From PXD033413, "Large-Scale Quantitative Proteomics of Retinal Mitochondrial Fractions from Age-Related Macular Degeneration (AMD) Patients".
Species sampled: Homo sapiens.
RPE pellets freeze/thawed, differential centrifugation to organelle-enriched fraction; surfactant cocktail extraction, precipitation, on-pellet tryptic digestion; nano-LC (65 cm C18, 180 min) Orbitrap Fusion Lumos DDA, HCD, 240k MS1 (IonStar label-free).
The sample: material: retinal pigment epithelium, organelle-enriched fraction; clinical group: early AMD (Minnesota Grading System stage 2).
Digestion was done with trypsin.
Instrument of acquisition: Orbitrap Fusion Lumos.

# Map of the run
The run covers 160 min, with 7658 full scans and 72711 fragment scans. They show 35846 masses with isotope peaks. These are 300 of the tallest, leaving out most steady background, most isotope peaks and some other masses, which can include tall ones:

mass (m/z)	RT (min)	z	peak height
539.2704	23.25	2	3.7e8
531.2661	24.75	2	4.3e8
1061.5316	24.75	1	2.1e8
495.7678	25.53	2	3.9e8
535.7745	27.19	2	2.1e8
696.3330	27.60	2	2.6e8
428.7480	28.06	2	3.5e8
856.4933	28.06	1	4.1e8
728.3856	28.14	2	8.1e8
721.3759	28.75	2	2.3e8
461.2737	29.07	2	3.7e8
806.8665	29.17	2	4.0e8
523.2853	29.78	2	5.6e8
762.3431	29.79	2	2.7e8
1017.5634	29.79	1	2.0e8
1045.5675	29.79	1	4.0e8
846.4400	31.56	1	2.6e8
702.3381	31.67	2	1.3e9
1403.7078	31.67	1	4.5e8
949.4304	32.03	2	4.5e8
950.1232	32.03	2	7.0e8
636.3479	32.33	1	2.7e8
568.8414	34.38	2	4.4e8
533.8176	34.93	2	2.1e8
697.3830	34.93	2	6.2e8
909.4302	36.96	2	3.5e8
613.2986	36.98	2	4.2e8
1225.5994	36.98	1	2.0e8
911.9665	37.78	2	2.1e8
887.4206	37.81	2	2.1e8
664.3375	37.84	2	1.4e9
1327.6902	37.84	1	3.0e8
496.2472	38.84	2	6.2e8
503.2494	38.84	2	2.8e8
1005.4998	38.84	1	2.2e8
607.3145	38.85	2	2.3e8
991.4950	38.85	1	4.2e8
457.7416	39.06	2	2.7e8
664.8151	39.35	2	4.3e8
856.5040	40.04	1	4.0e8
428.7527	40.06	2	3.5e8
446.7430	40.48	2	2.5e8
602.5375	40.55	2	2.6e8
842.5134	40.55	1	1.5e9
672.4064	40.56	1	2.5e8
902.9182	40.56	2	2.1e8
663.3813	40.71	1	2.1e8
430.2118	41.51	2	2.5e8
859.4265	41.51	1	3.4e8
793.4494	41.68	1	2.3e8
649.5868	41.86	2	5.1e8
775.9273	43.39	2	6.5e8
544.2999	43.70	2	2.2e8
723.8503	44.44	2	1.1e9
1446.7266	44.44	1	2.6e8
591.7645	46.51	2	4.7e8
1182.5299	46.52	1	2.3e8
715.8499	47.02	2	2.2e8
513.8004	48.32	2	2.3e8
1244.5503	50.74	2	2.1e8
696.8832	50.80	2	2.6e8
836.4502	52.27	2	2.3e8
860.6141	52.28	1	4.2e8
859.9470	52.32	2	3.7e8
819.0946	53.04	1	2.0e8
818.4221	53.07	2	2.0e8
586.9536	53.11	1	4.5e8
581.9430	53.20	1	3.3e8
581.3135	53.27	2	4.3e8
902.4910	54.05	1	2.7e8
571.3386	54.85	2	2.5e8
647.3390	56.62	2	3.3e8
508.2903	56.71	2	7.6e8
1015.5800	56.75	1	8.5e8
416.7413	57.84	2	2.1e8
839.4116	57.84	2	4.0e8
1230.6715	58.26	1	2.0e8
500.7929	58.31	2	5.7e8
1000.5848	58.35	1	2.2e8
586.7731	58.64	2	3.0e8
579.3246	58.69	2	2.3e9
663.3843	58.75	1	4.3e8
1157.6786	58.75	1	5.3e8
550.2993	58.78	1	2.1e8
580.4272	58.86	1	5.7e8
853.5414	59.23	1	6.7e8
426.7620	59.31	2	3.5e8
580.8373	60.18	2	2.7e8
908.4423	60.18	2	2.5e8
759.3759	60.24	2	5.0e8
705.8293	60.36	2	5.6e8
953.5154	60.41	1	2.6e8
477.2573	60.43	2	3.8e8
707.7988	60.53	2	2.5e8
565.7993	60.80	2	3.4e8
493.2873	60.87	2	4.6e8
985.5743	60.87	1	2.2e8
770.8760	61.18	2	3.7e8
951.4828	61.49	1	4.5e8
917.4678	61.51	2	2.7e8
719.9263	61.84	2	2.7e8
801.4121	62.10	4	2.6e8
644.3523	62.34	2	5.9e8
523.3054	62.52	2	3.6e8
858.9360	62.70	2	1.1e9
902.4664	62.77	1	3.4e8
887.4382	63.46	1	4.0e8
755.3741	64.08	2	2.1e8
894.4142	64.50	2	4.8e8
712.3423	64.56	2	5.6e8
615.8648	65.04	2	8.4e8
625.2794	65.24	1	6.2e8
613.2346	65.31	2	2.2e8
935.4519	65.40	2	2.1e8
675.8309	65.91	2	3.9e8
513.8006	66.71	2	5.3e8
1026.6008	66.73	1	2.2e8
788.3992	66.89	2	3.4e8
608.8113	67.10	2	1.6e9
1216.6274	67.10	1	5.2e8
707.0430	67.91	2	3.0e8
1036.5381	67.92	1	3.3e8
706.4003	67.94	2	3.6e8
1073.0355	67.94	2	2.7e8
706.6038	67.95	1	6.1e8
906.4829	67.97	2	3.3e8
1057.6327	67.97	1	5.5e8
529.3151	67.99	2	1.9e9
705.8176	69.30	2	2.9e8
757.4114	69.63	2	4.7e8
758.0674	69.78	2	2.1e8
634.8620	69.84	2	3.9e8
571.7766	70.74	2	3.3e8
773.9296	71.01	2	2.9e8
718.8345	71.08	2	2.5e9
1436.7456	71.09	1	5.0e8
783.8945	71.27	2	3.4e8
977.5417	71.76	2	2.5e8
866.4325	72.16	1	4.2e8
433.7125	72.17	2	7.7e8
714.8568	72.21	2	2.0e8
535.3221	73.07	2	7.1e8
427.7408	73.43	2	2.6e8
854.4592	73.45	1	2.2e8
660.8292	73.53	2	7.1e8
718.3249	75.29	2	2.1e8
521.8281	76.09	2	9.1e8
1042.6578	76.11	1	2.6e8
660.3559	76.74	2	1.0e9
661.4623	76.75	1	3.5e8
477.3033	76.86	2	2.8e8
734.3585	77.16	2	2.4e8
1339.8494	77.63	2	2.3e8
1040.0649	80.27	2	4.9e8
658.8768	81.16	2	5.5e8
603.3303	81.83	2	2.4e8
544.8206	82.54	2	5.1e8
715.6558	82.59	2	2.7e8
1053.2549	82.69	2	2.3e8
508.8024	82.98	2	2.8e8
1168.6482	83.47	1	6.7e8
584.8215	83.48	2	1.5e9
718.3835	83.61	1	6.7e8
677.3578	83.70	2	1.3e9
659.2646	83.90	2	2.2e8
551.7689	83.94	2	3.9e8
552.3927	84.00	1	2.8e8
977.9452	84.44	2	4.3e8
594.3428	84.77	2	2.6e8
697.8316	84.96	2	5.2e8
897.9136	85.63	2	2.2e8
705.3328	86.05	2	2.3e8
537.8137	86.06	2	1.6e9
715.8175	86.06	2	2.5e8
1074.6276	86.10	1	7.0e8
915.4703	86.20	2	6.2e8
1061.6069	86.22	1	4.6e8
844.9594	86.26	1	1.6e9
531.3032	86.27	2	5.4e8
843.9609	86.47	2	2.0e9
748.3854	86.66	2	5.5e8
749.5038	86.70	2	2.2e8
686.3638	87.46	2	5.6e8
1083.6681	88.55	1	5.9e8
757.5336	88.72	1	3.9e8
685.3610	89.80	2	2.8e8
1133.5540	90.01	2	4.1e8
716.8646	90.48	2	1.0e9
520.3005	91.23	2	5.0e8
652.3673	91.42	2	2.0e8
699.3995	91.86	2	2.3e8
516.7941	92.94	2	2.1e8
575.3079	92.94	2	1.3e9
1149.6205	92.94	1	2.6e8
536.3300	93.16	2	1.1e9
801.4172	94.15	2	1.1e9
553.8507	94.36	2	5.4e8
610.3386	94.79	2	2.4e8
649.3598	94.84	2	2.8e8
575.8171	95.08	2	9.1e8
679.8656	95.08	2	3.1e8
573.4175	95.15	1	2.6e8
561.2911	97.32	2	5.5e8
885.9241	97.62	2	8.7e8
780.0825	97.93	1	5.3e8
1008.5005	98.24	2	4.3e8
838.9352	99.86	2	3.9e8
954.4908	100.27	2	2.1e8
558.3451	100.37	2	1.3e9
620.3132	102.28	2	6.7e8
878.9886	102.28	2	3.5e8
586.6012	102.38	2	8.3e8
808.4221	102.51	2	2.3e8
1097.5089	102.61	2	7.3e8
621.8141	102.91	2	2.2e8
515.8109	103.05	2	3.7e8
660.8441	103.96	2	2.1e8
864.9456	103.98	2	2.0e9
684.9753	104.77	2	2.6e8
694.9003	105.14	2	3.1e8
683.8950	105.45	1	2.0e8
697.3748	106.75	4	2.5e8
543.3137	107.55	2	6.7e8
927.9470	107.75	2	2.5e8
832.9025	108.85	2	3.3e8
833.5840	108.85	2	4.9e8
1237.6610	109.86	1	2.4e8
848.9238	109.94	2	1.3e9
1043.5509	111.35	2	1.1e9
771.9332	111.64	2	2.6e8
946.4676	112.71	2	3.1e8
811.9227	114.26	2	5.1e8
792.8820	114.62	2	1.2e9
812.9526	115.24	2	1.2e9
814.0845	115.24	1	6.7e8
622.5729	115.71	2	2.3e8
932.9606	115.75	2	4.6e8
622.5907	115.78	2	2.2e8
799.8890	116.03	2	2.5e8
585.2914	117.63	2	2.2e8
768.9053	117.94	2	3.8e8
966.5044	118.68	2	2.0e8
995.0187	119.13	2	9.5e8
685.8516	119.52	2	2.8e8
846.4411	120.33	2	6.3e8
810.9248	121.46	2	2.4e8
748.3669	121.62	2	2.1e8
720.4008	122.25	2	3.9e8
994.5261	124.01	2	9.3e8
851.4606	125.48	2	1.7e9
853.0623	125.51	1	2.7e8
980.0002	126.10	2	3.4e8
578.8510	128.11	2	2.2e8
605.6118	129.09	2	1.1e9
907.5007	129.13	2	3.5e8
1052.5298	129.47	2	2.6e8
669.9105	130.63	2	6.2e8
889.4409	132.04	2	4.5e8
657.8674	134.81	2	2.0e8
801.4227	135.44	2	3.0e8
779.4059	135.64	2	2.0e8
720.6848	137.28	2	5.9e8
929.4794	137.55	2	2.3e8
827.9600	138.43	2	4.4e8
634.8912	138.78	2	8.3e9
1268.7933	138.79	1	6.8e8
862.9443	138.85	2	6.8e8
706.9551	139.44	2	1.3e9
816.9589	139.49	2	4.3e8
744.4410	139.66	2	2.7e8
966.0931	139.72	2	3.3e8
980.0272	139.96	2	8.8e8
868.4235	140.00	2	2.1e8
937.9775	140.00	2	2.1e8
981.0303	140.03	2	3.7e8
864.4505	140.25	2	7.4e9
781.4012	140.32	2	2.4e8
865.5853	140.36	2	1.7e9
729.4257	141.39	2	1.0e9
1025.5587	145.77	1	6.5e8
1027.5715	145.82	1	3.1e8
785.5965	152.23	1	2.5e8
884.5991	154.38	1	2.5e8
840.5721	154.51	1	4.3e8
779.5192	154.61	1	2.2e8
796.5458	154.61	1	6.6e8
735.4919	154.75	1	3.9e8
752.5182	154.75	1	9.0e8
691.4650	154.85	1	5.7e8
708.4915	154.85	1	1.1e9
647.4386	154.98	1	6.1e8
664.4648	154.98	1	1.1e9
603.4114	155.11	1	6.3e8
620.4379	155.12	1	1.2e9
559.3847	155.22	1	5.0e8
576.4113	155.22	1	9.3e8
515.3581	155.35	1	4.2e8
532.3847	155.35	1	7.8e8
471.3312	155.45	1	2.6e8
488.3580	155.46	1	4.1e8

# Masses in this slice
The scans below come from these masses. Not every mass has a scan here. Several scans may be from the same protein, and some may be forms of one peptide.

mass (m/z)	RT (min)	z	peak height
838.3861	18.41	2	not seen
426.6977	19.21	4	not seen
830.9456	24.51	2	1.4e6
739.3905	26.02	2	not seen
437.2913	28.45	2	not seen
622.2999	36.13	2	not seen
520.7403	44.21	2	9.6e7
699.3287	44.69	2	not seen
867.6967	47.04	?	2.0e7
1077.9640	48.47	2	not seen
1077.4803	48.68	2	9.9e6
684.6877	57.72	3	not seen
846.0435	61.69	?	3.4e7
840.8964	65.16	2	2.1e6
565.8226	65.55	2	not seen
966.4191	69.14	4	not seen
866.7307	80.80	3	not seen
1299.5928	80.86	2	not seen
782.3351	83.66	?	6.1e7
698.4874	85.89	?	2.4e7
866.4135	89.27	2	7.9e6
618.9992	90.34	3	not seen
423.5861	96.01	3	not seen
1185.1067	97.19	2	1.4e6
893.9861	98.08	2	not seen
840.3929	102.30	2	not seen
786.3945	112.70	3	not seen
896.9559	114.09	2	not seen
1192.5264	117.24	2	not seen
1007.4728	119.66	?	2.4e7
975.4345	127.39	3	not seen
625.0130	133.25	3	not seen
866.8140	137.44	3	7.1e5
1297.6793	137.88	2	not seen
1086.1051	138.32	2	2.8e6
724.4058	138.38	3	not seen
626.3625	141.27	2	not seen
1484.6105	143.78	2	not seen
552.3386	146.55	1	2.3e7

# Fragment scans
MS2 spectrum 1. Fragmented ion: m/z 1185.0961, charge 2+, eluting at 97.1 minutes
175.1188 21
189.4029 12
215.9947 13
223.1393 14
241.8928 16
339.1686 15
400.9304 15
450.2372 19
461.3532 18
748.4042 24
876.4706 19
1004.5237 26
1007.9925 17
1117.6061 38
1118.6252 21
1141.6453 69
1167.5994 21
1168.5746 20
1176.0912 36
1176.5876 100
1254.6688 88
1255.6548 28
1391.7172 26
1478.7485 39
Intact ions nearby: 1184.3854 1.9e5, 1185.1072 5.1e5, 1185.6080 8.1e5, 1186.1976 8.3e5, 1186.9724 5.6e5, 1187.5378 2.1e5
Putative peptide: QNLFTTWSHHLQQANIQFR
Conf.: near certain, 99%
Source protein: Cytoplasmic dynein 1 heavy chain 1 (DYNC1H1, Q14204)
Assigned peaks:
175.1188	y1
339.1686	b3-NH3
450.2372	y3
748.4042	y6
876.4706	y7
1004.5237	y8
1117.6061	y9
1176.0912	precursor-H2O^2
1176.5876	precursor-NH3^2
1254.6688	y10
1391.7172	y11
1478.7485	y12

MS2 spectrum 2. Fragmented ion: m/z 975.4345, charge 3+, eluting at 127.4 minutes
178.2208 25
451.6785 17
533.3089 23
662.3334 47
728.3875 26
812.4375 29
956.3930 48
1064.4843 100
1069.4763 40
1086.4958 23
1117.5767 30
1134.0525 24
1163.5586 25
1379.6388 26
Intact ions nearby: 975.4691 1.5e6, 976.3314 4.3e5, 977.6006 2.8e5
Putative peptide: KYEFGESDLRSAC[Carbamidomethyl]DTVDTWLDDTAK with an M+2 precursor
Conf.: very likely, 90%
Source protein: Cytoplasmic dynein 1 heavy chain 1 (DYNC1H1, Q14204)
Assigned peaks:
662.3334	y6
956.3930	b8
1064.4843	y9
1069.4763	b9
1163.5586	y10
1379.6388	y12

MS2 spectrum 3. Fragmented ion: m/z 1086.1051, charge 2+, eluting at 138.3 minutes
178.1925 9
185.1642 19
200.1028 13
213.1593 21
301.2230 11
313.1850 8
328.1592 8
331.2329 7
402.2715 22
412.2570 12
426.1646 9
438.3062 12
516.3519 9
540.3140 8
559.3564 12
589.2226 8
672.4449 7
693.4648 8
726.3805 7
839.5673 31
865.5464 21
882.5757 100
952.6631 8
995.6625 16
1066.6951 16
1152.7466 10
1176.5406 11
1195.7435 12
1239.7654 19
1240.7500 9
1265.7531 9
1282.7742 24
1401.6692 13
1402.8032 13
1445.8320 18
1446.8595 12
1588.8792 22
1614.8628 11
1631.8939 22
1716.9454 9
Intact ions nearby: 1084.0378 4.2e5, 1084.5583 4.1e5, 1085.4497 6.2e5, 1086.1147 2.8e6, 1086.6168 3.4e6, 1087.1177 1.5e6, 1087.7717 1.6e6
Putative peptide: VLAQQGEYSEAIPILR[Deamidated]AALK
Conf.: very likely, 90%
Source protein: Peptidyl-prolyl cis-trans isomerase FKBP8 (FKBP8, Q14318)
Assigned peaks:
185.1642	a2
200.1028	int AQ
213.1593	b2
313.1850	int LAQ
328.1592	int AQQ
331.2329	y3
402.2715	y4
412.2570	b4
540.3140	b5
559.3564	y5
672.4449	y6
726.3805	b7
865.5464	y8-NH3
882.5757	y8
995.6625	y9
1066.6951	y10
1176.5406	b11
1195.7435	y11
1265.7531	y12-NH3
1282.7742	y12
1445.8320	y13
1614.8628	y15-NH3
1631.8939	y15

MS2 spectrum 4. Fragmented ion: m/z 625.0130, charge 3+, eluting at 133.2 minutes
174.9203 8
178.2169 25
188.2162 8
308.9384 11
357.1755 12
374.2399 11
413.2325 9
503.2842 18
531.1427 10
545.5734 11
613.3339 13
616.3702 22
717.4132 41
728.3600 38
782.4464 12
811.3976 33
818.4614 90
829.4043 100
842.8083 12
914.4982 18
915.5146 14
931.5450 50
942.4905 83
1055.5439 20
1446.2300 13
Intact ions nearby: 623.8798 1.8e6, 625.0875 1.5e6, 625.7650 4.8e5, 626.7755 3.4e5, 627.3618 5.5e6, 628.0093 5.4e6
Putative peptide: RILDDDTIITTLENLK
Conf.: near certain, 99%
Source protein: Cytoplasmic dynein 1 heavy chain 1 (DYNC1H1, Q14204)
Assigned peaks:
357.1755	int LEN
374.2399	y3
503.2842	y4
613.3339	b5
616.3702	y5
717.4132	y6
728.3600	b6
811.3976	b7-H2O
818.4614	y7
829.4043	b7
914.4982	a8
931.5450	y8
942.4905	b8

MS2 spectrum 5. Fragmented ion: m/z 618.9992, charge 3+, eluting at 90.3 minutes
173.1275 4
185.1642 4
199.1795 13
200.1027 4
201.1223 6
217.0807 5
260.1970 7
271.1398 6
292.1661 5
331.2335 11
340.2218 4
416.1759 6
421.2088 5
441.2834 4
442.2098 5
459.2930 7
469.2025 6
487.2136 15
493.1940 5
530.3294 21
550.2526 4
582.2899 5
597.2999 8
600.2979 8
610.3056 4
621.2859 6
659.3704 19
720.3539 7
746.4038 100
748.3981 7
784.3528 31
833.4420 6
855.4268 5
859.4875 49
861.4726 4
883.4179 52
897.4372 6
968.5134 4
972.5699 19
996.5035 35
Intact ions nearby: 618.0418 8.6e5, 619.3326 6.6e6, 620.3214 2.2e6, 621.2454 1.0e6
Putative peptide: YKEEYAVLISEAQAIK
Conf.: near certain, 99%
Source protein: Cytoplasmic dynein 1 heavy chain 1 (DYNC1H1, Q14204)
Assigned peaks:
173.1275	int IS-CO
200.1027	int AQ
201.1223	int IS
217.0807	int SE
260.1970	y2
271.1398	int AQA
292.1661	b2
331.2335	y3
416.1759	int SEAQ
421.2088	b3
441.2834	y4-H2O
442.2098	b7^2
459.2930	y4
493.1940	int EEYA
530.3294	y5
550.2526	b4
659.3704	y6
746.4038	y7
784.3528	b6
855.4268	a7
859.4875	y8
883.4179	b7
968.5134	a8
972.5699	y9
996.5035	b8

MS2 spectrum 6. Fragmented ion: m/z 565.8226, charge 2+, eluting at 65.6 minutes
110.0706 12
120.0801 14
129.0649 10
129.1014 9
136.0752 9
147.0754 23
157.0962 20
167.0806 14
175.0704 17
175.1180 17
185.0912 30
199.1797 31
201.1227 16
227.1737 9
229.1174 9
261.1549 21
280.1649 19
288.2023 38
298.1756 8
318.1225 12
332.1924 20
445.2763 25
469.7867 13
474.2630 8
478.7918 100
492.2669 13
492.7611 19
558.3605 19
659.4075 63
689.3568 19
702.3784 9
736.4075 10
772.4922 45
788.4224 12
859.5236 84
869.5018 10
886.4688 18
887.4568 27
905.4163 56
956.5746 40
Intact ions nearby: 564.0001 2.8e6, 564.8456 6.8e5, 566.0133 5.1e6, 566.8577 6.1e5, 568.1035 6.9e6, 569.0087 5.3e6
Putative peptide: SSPSLTILAGGK
Conf.: near certain, 99%
Source protein: Delta-1-pyrroline-5-carboxylate dehydrogenase, mitochondrial (ALDH4A1, P30038)
Assigned peaks:
129.0649	int AG
129.1014	y1-H2O
147.0754	a2
157.0962	int SP-CO
167.0806	int SP-H2O
175.0704	b2
185.0912	int SP
199.1797	int IL-CO
201.1227	int SL
227.1737	int IL
261.1549	y3
280.1649	int PSL-H2O
298.1756	int PSL
332.1924	y4
445.2763	y5
469.7867	y10-H2O^2
478.7918	y10^2
558.3605	y6
659.4075	y7
772.4922	y8
859.5236	y9
956.5746	y10

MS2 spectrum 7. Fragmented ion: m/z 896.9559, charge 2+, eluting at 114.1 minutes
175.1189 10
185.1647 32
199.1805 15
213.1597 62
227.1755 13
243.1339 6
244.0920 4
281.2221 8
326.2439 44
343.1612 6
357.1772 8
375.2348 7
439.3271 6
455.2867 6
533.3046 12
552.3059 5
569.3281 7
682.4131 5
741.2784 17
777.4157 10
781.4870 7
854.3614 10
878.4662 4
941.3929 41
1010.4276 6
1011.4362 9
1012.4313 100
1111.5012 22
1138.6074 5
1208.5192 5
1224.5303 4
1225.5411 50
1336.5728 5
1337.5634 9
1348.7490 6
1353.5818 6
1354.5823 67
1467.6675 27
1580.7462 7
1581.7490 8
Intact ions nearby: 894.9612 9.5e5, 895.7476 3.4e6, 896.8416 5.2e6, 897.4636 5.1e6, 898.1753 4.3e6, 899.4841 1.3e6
Putative peptide: no reliable match

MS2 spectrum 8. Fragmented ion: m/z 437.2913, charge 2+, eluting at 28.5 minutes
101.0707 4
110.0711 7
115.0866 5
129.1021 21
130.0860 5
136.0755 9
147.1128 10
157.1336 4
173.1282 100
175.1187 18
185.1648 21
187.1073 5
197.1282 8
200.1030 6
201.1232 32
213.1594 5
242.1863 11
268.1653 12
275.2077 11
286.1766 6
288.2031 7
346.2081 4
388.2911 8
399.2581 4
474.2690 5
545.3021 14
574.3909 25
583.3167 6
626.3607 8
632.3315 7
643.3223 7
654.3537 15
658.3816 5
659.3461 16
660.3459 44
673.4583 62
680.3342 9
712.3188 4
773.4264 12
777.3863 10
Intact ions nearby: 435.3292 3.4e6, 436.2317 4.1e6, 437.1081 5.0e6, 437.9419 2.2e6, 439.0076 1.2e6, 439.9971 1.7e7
Putative peptide: TVVSVLKK
Conf.: near certain, 99%
Source protein: Polypeptide N-acetylgalactosaminyltransferase 2 (GALNT2, Q10471)
Assigned peaks:
129.1021	y1-H2O
130.0860	y1-NH3
147.1128	y1
173.1282	a2
185.1648	int VL-CO
187.1073	int VS
201.1232	b2
213.1594	int VL
242.1863	int LK
268.1653	int VVS-H2O
275.2077	y2
286.1766	int VVS
388.2911	y3
399.2581	int VSVL
574.3909	y5
673.4583	y6
Further peaks fit a co-eluting peptide: LRPESALAQAQK [z=3] - y3 346.2081, y4 474.2690, y5 545.3021, b5 583.3167, b6 654.3537

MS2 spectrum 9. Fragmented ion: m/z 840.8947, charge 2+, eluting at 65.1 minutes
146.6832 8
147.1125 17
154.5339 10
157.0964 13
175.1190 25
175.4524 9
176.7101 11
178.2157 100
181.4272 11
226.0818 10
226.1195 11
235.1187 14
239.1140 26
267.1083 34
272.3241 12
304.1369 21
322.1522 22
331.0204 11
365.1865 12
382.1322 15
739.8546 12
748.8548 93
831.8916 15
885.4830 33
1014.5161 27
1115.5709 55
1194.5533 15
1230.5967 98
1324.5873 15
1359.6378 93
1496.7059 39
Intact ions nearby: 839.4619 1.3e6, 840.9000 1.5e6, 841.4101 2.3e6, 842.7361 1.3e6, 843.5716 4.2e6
Putative peptide: SPHEDTESFTVYLR
Conf.: near certain, 99%
Source protein: Proton-coupled zinc antiporter SLC30A9, mitochondrial (SLC30A9, Q6PML9)
Assigned peaks:
157.0964	a2
175.1190	y1
235.1187	int PH
239.1140	int HE-CO
267.1083	int HE
304.1369	b3-H2O
322.1522	b3
739.8546	y12-H2O^2
748.8548	y12^2
831.8916	precursor-H2O^2
885.4830	y7
1014.5161	y8
1115.5709	y9
1230.5967	y10
1359.6378	y11
1496.7059	y12

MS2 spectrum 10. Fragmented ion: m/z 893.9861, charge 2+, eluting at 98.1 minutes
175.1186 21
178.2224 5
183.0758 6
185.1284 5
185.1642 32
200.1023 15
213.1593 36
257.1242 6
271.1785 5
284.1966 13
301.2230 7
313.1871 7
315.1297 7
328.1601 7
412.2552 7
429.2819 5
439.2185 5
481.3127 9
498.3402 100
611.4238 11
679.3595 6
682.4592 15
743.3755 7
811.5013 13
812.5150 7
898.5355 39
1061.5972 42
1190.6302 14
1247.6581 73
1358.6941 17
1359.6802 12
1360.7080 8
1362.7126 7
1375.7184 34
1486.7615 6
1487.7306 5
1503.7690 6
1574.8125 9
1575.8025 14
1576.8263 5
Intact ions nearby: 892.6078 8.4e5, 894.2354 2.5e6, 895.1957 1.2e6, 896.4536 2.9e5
Compared with scan 3, the neutral mass is about 384.24 Da lighter. Shared peaks include scan 3's b2 and b4. Shifted by that mass: that scan's y5 to 175.1186 (y1 here), y8 to 498.3402 (y4 here), y9 to 611.4238 (y5 here), y10 to 682.4592 (y6 here), y11 to 811.5013 (y7 here).
Putative peptide: VLAQQGEYSEAIPILR
Conf.: near certain, 99%
Source protein: Peptidyl-prolyl cis-trans isomerase FKBP8 (FKBP8, Q14318)
Assigned peaks:
175.1186	y1
185.1284	int LA
185.1642	a2
200.1023	int AQ
213.1593	b2
257.1242	int QQ
271.1785	y2-NH3
284.1966	b3
313.1871	int LAQ
315.1297	int QGE
328.1601	int AQQ
412.2552	b4
481.3127	y4-NH3
498.3402	y4
611.4238	y5
679.3595	y12-H2O^2
682.4592	y6
811.5013	y7
898.5355	y8
1061.5972	y9
1190.6302	y10
1247.6581	y11
1358.6941	y12-NH3
1375.7184	y12
1486.7615	y13-NH3
1503.7690	y13
1574.8125	y14
1575.8025	y14+i

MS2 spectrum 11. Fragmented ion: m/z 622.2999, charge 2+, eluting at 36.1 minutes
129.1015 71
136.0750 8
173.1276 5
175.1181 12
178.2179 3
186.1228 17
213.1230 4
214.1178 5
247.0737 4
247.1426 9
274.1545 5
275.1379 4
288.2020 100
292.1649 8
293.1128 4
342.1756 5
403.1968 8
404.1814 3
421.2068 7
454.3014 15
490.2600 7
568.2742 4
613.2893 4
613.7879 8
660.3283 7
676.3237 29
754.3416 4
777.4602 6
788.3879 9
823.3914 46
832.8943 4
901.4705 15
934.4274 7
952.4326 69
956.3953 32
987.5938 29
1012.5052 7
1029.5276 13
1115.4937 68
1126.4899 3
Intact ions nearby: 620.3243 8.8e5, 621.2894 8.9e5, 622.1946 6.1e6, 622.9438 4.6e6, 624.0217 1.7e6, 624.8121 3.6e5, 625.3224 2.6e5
Putative peptide: KYEFGESDLR
Conf.: near certain, 99%
Source protein: Cytoplasmic dynein 1 heavy chain 1 (DYNC1H1, Q14204)
Assigned peaks:
136.0750	Y immonium
175.1181	y1
274.1545	b2-H2O
275.1379	b2-NH3
288.2020	y2
292.1649	b2
293.1128	int YE
403.1968	b3-H2O
404.1814	b3-NH3
421.2068	b3
490.2600	y4
568.2742	b4
613.2893	precursor-H2O^2
613.7879	precursor-NH3^2
676.3237	y6
754.3416	b6
823.3914	y7
934.4274	y8-H2O
952.4326	y8
956.3953	b8
1115.4937	y9

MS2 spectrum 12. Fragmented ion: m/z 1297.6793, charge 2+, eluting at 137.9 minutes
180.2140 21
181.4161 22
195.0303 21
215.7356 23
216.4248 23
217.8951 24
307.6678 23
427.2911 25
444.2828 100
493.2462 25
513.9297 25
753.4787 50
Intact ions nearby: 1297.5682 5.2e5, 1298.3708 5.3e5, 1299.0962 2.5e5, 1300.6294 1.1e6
Putative peptide: LISLNEESNDLDQELQPVIPSLK
Conf.: toss-up, 60%
Source protein: A-kinase anchor protein 6 (AKAP6, Q13023), if the peptide is right
Assigned peaks:
427.2911	b4
444.2828	y4
753.4787	y7

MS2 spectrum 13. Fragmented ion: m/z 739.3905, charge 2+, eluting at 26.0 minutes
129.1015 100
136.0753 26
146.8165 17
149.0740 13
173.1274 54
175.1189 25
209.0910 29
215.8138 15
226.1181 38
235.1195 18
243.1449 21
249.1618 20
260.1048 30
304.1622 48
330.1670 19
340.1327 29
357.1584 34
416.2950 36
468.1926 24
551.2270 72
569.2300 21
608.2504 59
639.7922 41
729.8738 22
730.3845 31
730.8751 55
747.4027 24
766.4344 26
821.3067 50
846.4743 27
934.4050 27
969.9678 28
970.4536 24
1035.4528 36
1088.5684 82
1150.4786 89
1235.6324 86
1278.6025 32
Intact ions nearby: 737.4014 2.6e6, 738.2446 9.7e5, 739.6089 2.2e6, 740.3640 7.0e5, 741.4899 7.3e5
Putative peptide: NKFNQVESDKLR
Conf.: near certain, 99%
Source protein: Polypeptide N-acetylgalactosaminyltransferase 2 (GALNT2, Q10471)
Assigned peaks:
175.1189	y1
226.1181	b2-NH3
243.1449	b2
416.2950	y3
730.3845	precursor-H2O^2
730.8751	precursor-NH3^2
747.4027	y6
846.4743	y7
1088.5684	y9
1235.6324	y10

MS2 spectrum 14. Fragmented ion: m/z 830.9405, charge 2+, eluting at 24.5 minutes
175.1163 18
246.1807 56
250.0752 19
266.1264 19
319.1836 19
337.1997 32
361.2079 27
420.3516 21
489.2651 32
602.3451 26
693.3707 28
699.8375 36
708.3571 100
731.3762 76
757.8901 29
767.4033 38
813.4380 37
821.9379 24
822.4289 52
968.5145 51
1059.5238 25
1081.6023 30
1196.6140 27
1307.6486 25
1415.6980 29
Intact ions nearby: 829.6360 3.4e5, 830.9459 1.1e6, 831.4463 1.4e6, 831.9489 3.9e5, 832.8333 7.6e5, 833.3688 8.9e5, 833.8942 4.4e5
Putative peptide: KAHQDIHTQLQDVK
Conf.: near certain, 99%
Source protein: Golgi integral membrane protein 4 (GOLIM4, O00461)
Assigned peaks:
246.1807	y2
266.1264	int HQ
319.1836	b3-H2O
337.1997	b3
361.2079	y3
489.2651	y4
602.3451	y5
693.3707	b6
699.8375	b12-NH3^2
708.3571	b12^2
731.3762	y12^2
757.8901	b13^2
813.4380	y7-H2O
821.9379	precursor-H2O^2
822.4289	precursor-NH3^2
968.5145	y8
1059.5238	b9
1081.6023	y9
1196.6140	y10
1307.6486	y11-NH3
1415.6980	b12

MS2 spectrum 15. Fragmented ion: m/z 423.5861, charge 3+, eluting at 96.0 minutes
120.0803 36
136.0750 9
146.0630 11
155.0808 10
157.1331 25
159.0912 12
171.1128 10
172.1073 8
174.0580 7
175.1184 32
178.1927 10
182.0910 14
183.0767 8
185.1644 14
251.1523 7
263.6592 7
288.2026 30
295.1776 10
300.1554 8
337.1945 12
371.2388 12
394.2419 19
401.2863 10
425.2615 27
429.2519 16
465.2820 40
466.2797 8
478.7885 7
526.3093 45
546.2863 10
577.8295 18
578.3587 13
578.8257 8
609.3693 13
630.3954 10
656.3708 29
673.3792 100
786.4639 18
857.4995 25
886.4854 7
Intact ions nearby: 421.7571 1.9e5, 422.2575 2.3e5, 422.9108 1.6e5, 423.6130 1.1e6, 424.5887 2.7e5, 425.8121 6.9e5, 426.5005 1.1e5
Putative peptide: QALVAIFTHLR
Conf.: near certain, 99%
Source protein: Cytoplasmic dynein 1 heavy chain 1 (DYNC1H1, Q14204)
Assigned peaks:
120.0803	F immonium
171.1128	int VA
172.1073	a2
175.1184	y1
182.0910	b2-H2O
183.0767	b2-NH3
251.1523	int HL
263.6592	y4^2
288.2026	y2
295.1776	b3-H2O
337.1945	y5^2
394.2419	b4-H2O
425.2615	y3
429.2519	y7^2
465.2820	b5-H2O
478.7885	y8^2
526.3093	y4
578.3587	b6-H2O
673.3792	y5
786.4639	y6
857.4995	y7

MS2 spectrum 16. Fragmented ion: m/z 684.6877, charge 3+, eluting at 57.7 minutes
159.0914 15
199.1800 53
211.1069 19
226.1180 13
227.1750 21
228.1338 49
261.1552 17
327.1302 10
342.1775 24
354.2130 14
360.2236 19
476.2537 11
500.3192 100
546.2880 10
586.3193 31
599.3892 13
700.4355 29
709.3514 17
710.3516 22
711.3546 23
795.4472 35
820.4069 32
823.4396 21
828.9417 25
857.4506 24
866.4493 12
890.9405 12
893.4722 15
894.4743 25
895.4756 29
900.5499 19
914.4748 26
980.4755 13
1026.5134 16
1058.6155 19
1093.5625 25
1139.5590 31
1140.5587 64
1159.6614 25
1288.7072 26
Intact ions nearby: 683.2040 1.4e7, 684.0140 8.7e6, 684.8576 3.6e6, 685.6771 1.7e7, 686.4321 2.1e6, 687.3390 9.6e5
Putative peptide: AALRSC[Carbamidomethyl]SLVLEHQPDNIK with an M+1 precursor
Conf.: toss-up, 55%
Source protein: Peptidyl-prolyl cis-trans isomerase FKBP8 (FKBP8, Q14318), if the peptide is right
Assigned peaks:
586.3193	y5
820.4069	y14^2
980.4755	y8
1093.5625	y9
1288.7072	y11-NH3

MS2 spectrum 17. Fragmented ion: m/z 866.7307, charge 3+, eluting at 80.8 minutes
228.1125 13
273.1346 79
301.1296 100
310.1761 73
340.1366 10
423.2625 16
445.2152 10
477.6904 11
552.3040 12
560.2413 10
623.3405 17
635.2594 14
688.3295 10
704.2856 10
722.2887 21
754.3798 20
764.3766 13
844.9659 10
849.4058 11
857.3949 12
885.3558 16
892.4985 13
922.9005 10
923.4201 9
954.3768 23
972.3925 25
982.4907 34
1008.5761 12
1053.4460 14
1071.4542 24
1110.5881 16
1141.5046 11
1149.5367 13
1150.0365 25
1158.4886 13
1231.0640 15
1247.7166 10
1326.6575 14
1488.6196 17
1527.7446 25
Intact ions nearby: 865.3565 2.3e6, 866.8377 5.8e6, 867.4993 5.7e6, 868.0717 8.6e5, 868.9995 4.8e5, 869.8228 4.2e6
Putative peptide: HYGYNSYSVSNSEKDIMAEIYK
Conf.: near certain, 99%
Source protein: Cathepsin B (CTSB, P07858)
Assigned peaks:
273.1346	a2
301.1296	b2
310.1761	y2
340.1366	b3-H2O
423.2625	y3
445.2152	int IMAE
477.6904	b8-H2O^2
552.3040	y4
623.3405	y5
635.2594	b5
704.2856	b6-H2O
722.2887	b6
754.3798	y6
764.3766	y13^2
885.3558	b7
922.9005	b16^2
954.3768	b8-H2O
972.3925	b8
982.4907	y8
1053.4460	b9-H2O
1071.4542	b9
1110.5881	y9
1149.5367	y20^2
1150.0365	y20^2+i
1158.4886	b10
1231.0640	y21^2
1326.6575	y11
1488.6196	b13
1527.7446	y13

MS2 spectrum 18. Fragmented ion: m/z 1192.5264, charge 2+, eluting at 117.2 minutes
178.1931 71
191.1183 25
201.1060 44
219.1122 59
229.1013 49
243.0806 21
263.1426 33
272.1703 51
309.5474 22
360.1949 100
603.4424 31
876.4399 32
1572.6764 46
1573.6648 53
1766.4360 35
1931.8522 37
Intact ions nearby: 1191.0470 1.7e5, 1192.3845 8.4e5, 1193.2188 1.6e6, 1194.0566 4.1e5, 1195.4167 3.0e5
Putative peptide: FAFSPLSEEEEEDEQKEPML
Conf.: toss-up, 60%
Source protein: Transmembrane protein 87A (TMEM87A, Q8NBN3), if the peptide is right
Assigned peaks:
191.1183	a2
201.1060	b2-H2O
219.1122	b2
229.1013	int PM
263.1426	y2
360.1949	y3
1931.8522	y16

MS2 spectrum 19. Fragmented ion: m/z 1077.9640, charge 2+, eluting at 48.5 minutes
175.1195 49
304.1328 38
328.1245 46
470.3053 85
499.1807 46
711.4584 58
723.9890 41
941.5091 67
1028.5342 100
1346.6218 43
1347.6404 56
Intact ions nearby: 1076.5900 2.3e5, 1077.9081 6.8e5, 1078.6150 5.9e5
Putative peptide: EQSGDYEC[Carbamidomethyl]SASN[Deamidated]DVAAPVVR
Conf.: very likely, 85%
Source protein: Neurotrimin (NTM, Q9P121)
Assigned peaks:
175.1195	y1
470.3053	y4
499.1807	b5-H2O
711.4584	y7
941.5091	y9
1028.5342	y10
1346.6218	y13

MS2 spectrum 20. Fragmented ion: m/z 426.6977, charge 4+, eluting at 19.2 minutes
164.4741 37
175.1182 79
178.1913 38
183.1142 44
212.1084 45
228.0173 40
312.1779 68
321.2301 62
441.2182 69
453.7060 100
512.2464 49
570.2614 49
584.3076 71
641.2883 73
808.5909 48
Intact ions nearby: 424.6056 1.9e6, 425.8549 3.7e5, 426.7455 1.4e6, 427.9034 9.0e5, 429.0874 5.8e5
Putative peptide: REPEEHQVEEEHR
Conf.: near certain, 99%
Source protein: Golgi integral membrane protein 4 (GOLIM4, O00461)
Assigned peaks:
175.1182	y1
212.1084	y3-H2O^2
312.1779	y2
441.2182	y3
453.7060	b7^2
512.2464	b4
570.2614	y4
641.2883	b5

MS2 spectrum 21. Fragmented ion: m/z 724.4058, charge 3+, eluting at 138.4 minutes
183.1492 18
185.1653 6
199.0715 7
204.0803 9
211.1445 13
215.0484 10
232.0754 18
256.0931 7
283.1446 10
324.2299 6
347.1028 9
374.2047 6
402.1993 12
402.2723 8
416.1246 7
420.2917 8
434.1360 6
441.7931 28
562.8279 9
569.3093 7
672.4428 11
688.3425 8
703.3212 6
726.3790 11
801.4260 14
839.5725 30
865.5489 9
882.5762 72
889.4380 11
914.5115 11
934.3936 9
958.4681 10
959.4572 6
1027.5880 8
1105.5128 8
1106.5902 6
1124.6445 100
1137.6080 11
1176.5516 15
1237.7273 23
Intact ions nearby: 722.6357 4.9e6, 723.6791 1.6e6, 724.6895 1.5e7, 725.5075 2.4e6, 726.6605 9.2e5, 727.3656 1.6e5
Putative peptide: VLAQQGEYSEAIPILR[Deamidated]AALK
Conf.: toss-up, 40%
Source protein: Peptidyl-prolyl cis-trans isomerase FKBP8 (FKBP8, Q14318), if the peptide is right
Assigned peaks:
185.1653	a2
324.2299	int IPI
402.2723	y4
441.7931	y8^2
672.4428	y6
726.3790	b7
865.5489	y8-NH3
882.5762	y8
889.4380	b8
958.4681	b9-H2O
959.4572	b9-NH3
1105.5128	b10
1176.5516	b11

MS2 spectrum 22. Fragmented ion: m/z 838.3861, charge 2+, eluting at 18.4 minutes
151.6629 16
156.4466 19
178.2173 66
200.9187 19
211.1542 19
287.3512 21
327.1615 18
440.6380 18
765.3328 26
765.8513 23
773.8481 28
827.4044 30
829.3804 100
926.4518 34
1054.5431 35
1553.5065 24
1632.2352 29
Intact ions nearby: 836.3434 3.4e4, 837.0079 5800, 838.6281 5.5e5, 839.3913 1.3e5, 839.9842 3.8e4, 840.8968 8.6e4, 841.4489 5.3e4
Putative peptide: EPEEHQVEEEHRK
Conf.: very likely, 90%
Source protein: Golgi integral membrane protein 4 (GOLIM4, O00461)
Assigned peaks:
765.3328	b12^2
827.4044	y6
829.3804	precursor-H2O^2
926.4518	y7
1054.5431	y8

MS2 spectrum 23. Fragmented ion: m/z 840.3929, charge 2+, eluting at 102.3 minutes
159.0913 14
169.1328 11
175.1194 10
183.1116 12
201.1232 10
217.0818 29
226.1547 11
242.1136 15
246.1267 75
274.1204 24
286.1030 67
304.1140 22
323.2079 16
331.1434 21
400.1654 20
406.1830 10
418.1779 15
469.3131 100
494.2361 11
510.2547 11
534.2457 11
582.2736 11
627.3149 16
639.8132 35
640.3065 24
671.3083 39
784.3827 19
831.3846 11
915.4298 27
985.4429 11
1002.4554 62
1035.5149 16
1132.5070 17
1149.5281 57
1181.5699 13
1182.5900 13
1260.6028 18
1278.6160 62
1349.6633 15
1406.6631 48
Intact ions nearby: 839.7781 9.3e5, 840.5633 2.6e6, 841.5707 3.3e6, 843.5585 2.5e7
Putative peptide: C[Carbamidomethyl]LGSLFSMLHQAC[Carbamidomethyl]R
Conf.: near certain, 99%
Source protein: Cytoplasmic dynein 1 heavy chain 1 (DYNC1H1, Q14204)
Assigned peaks:
175.1194	y1
183.1116	int SL-H2O
201.1232	int SL
246.1267	a2
274.1204	b2
331.1434	b3
400.1654	b4-H2O
406.1830	y3
418.1779	b4
534.2457	y4
671.3083	y5
784.3827	y6
831.3846	precursor-H2O^2
915.4298	y7
985.4429	y8-NH3
1002.4554	y8
1132.5070	y9-NH3
1149.5281	y9
1349.6633	y11
1406.6631	y12

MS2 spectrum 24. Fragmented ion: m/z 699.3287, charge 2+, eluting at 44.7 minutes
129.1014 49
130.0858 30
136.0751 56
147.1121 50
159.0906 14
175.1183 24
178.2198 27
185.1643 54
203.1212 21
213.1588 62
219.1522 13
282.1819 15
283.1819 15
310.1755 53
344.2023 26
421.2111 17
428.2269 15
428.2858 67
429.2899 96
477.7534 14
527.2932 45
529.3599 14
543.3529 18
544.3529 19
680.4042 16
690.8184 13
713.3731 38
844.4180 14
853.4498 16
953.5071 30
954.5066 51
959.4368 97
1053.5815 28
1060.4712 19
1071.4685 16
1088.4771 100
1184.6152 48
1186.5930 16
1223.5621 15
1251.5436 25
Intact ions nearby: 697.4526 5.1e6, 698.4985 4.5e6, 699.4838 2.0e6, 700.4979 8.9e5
Putative peptide: RAAEVWMDEYK
Conf.: near certain, 99%
Source protein: Polypeptide N-acetylgalactosaminyltransferase 2 (GALNT2, Q10471) (or a close relative)
Assigned peaks:
129.1014	y1-H2O
130.0858	y1-NH3
136.0751	Y immonium
147.1121	y1
159.0906	W immonium
310.1755	y2
421.2111	y3-H2O
428.2269	b4
527.2932	b5
690.8184	precursor-NH3^2
713.3731	b6
844.4180	b7
959.4368	b8
1071.4685	b9-NH3
1088.4771	b9
1251.5436	b10

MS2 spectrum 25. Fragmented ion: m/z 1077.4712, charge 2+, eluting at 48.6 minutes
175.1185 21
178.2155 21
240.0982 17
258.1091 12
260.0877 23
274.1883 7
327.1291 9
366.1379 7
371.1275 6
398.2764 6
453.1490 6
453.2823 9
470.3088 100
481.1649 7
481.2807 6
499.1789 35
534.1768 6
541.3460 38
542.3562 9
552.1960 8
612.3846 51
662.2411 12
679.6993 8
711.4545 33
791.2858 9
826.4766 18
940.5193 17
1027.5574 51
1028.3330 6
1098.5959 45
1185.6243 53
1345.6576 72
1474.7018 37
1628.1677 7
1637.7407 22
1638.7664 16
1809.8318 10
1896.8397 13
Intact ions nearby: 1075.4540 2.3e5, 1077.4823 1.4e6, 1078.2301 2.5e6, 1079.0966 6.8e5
Against scan 19, this peptide measures about 0.99 Da lighter. The peaks in common include that scan's y1, y4 and y7. Moved by the same mass: scan 19's y9 to 940.5193, y10 to 1027.5574, y13 to 1345.6576.
Putative peptide: EQSGDYEC[Carbamidomethyl]SASNDVAAPVVR
Conf.: near certain, 99%
Source protein: Neurotrimin (NTM, Q9P121)
Assigned peaks:
175.1185	y1
240.0982	b2-H2O
258.1091	b2
260.0877	int SGD
274.1883	y2
327.1291	b3-H2O
453.2823	y4-NH3
470.3088	y4
499.1789	b5-H2O
541.3460	y5
612.3846	y6
662.2411	b6-H2O
711.4545	y7
791.2858	b7-H2O
826.4766	y8
940.5193	y9
1027.5574	y10
1098.5959	y11
1185.6243	y12
1345.6576	y13
1474.7018	y14
1809.8318	y17
1896.8397	y18

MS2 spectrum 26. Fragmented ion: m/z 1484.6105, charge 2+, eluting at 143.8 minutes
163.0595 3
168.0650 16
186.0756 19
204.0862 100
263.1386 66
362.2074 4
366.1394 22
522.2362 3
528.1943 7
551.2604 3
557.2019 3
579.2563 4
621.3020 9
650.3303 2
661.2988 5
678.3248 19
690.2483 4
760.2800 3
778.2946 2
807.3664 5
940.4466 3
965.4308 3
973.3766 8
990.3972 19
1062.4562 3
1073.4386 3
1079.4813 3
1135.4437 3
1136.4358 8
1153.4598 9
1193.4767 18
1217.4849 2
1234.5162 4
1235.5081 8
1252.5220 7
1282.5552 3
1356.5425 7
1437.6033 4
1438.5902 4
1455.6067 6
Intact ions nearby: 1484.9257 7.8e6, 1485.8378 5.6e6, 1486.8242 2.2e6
Putative peptide: no reliable match

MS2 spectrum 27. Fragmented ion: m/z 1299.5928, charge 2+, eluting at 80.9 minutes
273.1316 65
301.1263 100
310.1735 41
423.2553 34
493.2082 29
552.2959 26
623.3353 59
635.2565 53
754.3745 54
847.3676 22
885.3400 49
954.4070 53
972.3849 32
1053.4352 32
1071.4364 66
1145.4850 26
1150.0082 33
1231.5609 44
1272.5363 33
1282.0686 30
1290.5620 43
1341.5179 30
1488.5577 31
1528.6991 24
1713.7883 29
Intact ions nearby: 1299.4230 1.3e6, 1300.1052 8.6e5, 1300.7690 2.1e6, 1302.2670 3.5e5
The same neutral mass as scan 17, at another charge and at about the same time. Recurring here: that scan's b7, b8, b9, y2, y3, y4, y5 and y6.
Putative peptide: HYGYNSYSVSNSEKDIMAEIYK
Conf.: near certain, 99%
Source protein: Cathepsin B (CTSB, P07858)
Assigned peaks:
273.1316	a2
301.1263	b2
310.1735	y2
423.2553	y3
552.2959	y4
623.3353	y5
635.2565	b5
754.3745	y6
885.3400	b7
972.3849	b8
1053.4352	b9-H2O
1071.4364	b9
1272.5363	b11
1290.5620	precursor-H2O^2
1341.5179	b12-H2O
1713.7883	y15

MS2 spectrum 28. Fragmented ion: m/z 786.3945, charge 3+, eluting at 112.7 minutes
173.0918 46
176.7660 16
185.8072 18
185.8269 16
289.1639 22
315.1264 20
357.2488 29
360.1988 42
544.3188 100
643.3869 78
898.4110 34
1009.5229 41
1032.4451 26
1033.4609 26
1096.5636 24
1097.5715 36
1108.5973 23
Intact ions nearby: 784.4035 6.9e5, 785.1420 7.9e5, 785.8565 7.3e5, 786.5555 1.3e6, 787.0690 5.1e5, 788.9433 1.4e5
Putative peptide: TAVDGPDLEMLTGQ[Deamidated]ERVALANR
Conf.: toss-up, 55%
Source protein: Peptidyl-prolyl cis-trans isomerase FKBP8 (FKBP8, Q14318), if the peptide is right
Assigned peaks:
173.0918	b2
289.1639	y2
360.1988	y3
544.3188	y5
643.3869	y6
898.4110	b9
1097.5715	y10-NH3

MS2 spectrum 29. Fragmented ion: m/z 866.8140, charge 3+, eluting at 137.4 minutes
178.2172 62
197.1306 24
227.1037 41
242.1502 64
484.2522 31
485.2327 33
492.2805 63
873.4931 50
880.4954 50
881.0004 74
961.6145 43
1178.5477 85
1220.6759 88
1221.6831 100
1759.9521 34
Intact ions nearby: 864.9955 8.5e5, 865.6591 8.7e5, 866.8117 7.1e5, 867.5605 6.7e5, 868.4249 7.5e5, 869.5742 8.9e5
Putative peptide: LQQNIEIPEISLPIHPMITNVAK
Conf.: toss-up, 60%
Source protein: Cytoplasmic dynein 1 heavy chain 1 (DYNC1H1, Q14204), if the peptide is right
Assigned peaks:
242.1502	b2
484.2522	b4
485.2327	int QNIE
873.4931	y8
880.4954	y16^2
881.0004	y16^2+i
1220.6759	y11
1221.6831	y11+i
1759.9521	y16

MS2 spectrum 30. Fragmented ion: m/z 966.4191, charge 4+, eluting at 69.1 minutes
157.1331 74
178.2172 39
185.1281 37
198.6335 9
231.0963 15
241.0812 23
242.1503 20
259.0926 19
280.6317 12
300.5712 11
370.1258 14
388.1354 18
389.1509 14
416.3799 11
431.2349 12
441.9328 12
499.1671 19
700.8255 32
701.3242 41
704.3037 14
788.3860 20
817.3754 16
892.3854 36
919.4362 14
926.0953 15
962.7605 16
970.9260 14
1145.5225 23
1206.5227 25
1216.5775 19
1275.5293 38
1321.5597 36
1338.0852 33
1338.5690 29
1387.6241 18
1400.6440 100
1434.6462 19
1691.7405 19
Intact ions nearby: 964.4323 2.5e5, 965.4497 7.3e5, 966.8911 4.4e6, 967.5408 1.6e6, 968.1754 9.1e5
Putative peptide: ALEEEEMEQVGQAEHLEEEHDPSPEEQDREWK
Conf.: toss-up, 60%
Source protein: Golgi integral membrane protein 4 (GOLIM4, O00461), if the peptide is right
Assigned peaks:
157.1331	a2
185.1281	b2
370.1258	int EEE-H2O
388.1354	int EEE
389.1509	int MEQ
700.8255	y11^2
701.3242	y11^2+i
892.3854	y22^3
1145.5225	y18^2
1216.5775	y9
1338.0852	y22^2
1387.6241	y23^2
1400.6440	y11
Further peaks fit a co-eluting peptide: LQQELDDATMDLEQQR [z=2] - b2 242.1503, y3 431.2349, y6 788.3860, y7 919.4362, y12 1434.6462

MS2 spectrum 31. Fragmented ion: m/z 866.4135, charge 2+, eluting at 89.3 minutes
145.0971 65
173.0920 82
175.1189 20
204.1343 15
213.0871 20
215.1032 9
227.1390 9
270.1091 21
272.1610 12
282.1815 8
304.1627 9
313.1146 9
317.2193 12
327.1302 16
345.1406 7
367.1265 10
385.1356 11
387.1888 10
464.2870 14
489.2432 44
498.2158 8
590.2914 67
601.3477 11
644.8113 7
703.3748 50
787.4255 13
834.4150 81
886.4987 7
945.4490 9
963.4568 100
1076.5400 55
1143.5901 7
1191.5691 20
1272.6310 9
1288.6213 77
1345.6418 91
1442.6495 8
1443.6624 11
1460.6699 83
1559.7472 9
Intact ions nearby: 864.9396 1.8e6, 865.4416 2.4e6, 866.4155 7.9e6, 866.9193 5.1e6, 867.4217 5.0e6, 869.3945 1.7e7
Putative peptide: TAVDGPDLEMLTGQER
Conf.: near certain, 99%
Source protein: Peptidyl-prolyl cis-trans isomerase FKBP8 (FKBP8, Q14318)
Assigned peaks:
145.0971	a2
173.0920	b2
175.1189	y1
213.0871	int PD
215.1032	int VD
270.1091	int DGP
272.1610	b3
304.1627	y2
385.1356	int DGPD
387.1888	b4
489.2432	y4
590.2914	y5
644.8113	y11^2
703.3748	y6
834.4150	y7
945.4490	y8-H2O
963.4568	y8
1076.5400	y9
1191.5691	y10
1288.6213	y11
1345.6418	y12
1442.6495	y13-H2O
1443.6624	y13-H2O+i
1460.6699	y13
1559.7472	y14

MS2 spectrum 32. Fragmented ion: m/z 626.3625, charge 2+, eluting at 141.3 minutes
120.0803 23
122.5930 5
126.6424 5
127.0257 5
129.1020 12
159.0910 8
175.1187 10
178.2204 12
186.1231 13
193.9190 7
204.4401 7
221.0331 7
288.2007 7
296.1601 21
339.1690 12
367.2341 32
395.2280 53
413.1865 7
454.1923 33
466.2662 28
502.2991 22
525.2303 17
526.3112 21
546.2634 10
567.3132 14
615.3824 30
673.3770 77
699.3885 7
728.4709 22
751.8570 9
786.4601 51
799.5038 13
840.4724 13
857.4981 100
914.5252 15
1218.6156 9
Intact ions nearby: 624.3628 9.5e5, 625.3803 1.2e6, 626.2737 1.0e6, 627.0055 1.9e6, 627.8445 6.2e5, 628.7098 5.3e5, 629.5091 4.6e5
Against scan 15, this peptide measures about 17.03 Da lighter. Recurring here: that scan's y1, y2, y4, y5, y6 and y7.
Putative peptide: [Gln->pyro-Glu]-QALVAIFTHLR
Conf.: near certain, 99%
Source protein: Cytoplasmic dynein 1 heavy chain 1 (DYNC1H1, Q14204)
Assigned peaks:
120.0803	F immonium
175.1187	y1
288.2007	y2
296.1601	b3
367.2341	a4
395.2280	b4
466.2662	b5
526.3112	y4
673.3770	y5
786.4601	y6
840.4724	y7-NH3
857.4981	y7

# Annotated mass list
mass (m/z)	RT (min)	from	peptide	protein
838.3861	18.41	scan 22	EPEEHQVEEEHRK	GOLIM4
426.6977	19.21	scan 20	REPEEHQVEEEHR	GOLIM4
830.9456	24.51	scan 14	KAHQDIHTQLQDVK	GOLIM4
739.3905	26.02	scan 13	NKFNQVESDKLR	GALNT2
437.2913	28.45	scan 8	TVVSVLKK	GALNT2
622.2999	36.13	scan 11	KYEFGESDLR	DYNC1H1
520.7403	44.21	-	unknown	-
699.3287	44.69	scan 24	RAAEVWMDEYK	GALNT2 (or a close relative)
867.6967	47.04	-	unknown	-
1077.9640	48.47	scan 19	EQSGDYEC[Carbamidomethyl]SASN[Deamidated]DVAAPVVR	NTM
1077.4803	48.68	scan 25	EQSGDYEC[Carbamidomethyl]SASNDVAAPVVR	NTM
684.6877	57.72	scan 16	AALRSC[Carbamidomethyl]SLVLEHQPDNIK with an M+1 precursor (uncertain)	FKBP8, if the peptide is right
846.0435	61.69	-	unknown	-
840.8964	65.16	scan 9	SPHEDTESFTVYLR	SLC30A9
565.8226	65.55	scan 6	SSPSLTILAGGK	ALDH4A1
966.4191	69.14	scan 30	ALEEEEMEQVGQAEHLEEEHDPSPEEQDREWK (uncertain)	GOLIM4, if the peptide is right
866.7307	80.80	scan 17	HYGYNSYSVSNSEKDIMAEIYK	CTSB
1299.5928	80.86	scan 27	HYGYNSYSVSNSEKDIMAEIYK	CTSB
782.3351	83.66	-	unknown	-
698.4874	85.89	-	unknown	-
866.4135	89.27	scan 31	TAVDGPDLEMLTGQER	FKBP8
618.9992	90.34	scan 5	YKEEYAVLISEAQAIK	DYNC1H1
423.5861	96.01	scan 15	QALVAIFTHLR	DYNC1H1
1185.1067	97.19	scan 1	QNLFTTWSHHLQQANIQFR	DYNC1H1
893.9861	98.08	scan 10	VLAQQGEYSEAIPILR	FKBP8
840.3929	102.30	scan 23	C[Carbamidomethyl]LGSLFSMLHQAC[Carbamidomethyl]R	DYNC1H1
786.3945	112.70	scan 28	TAVDGPDLEMLTGQ[Deamidated]ERVALANR (uncertain)	FKBP8, if the peptide is right
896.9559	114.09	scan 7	unknown	-
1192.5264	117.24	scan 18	FAFSPLSEEEEEDEQKEPML (uncertain)	TMEM87A, if the peptide is right
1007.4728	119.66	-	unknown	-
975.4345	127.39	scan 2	KYEFGESDLRSAC[Carbamidomethyl]DTVDTWLDDTAK with an M+2 precursor	DYNC1H1
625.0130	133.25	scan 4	RILDDDTIITTLENLK	DYNC1H1
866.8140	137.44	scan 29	LQQNIEIPEISLPIHPMITNVAK (uncertain)	DYNC1H1, if the peptide is right
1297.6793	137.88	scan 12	LISLNEESNDLDQELQPVIPSLK (uncertain)	AKAP6, if the peptide is right
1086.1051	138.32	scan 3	VLAQQGEYSEAIPILR[Deamidated]AALK	FKBP8
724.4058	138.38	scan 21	VLAQQGEYSEAIPILR[Deamidated]AALK (only a guess)	FKBP8, if the peptide is right
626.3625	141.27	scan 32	[Gln->pyro-Glu]-QALVAIFTHLR	DYNC1H1
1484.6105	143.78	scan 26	unknown	-
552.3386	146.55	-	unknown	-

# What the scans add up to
- Scans 1, 2, 4, 5, 11, 15, 23 and 32: 7 peptides of Cytoplasmic dynein 1 heavy chain 1 (DYNC1H1, Q14204). These scans cover residues 355-365, 2454-2467, 3447-3462, 3526-3544, 3759-3774 and 4204-4228 of its 4646 residues. Scan 29 may belong here too.
- Scans 3, 10 and 31: 3 peptides of Peptidyl-prolyl cis-trans isomerase FKBP8 (FKBP8, Q14318). These scans cover residues 202-217 and 315-334 of its 412 residues. Scans 16, 21 and 28 may belong here too.
- Scans 8, 13 and 24: 3 peptides of Polypeptide N-acetylgalactosaminyltransferase 2 (GALNT2, Q10471). These scans cover residues 102-113, 155-162 and 383-393 of its 571 residues. 1 of the peptides could also come from a close relative.
- Scans 14, 20 and 22: 3 peptides of Golgi integral membrane protein 4 (GOLIM4, O00461). These scans cover residues 187-200 and 328-341 of its 696 residues. Scan 30 may belong here too.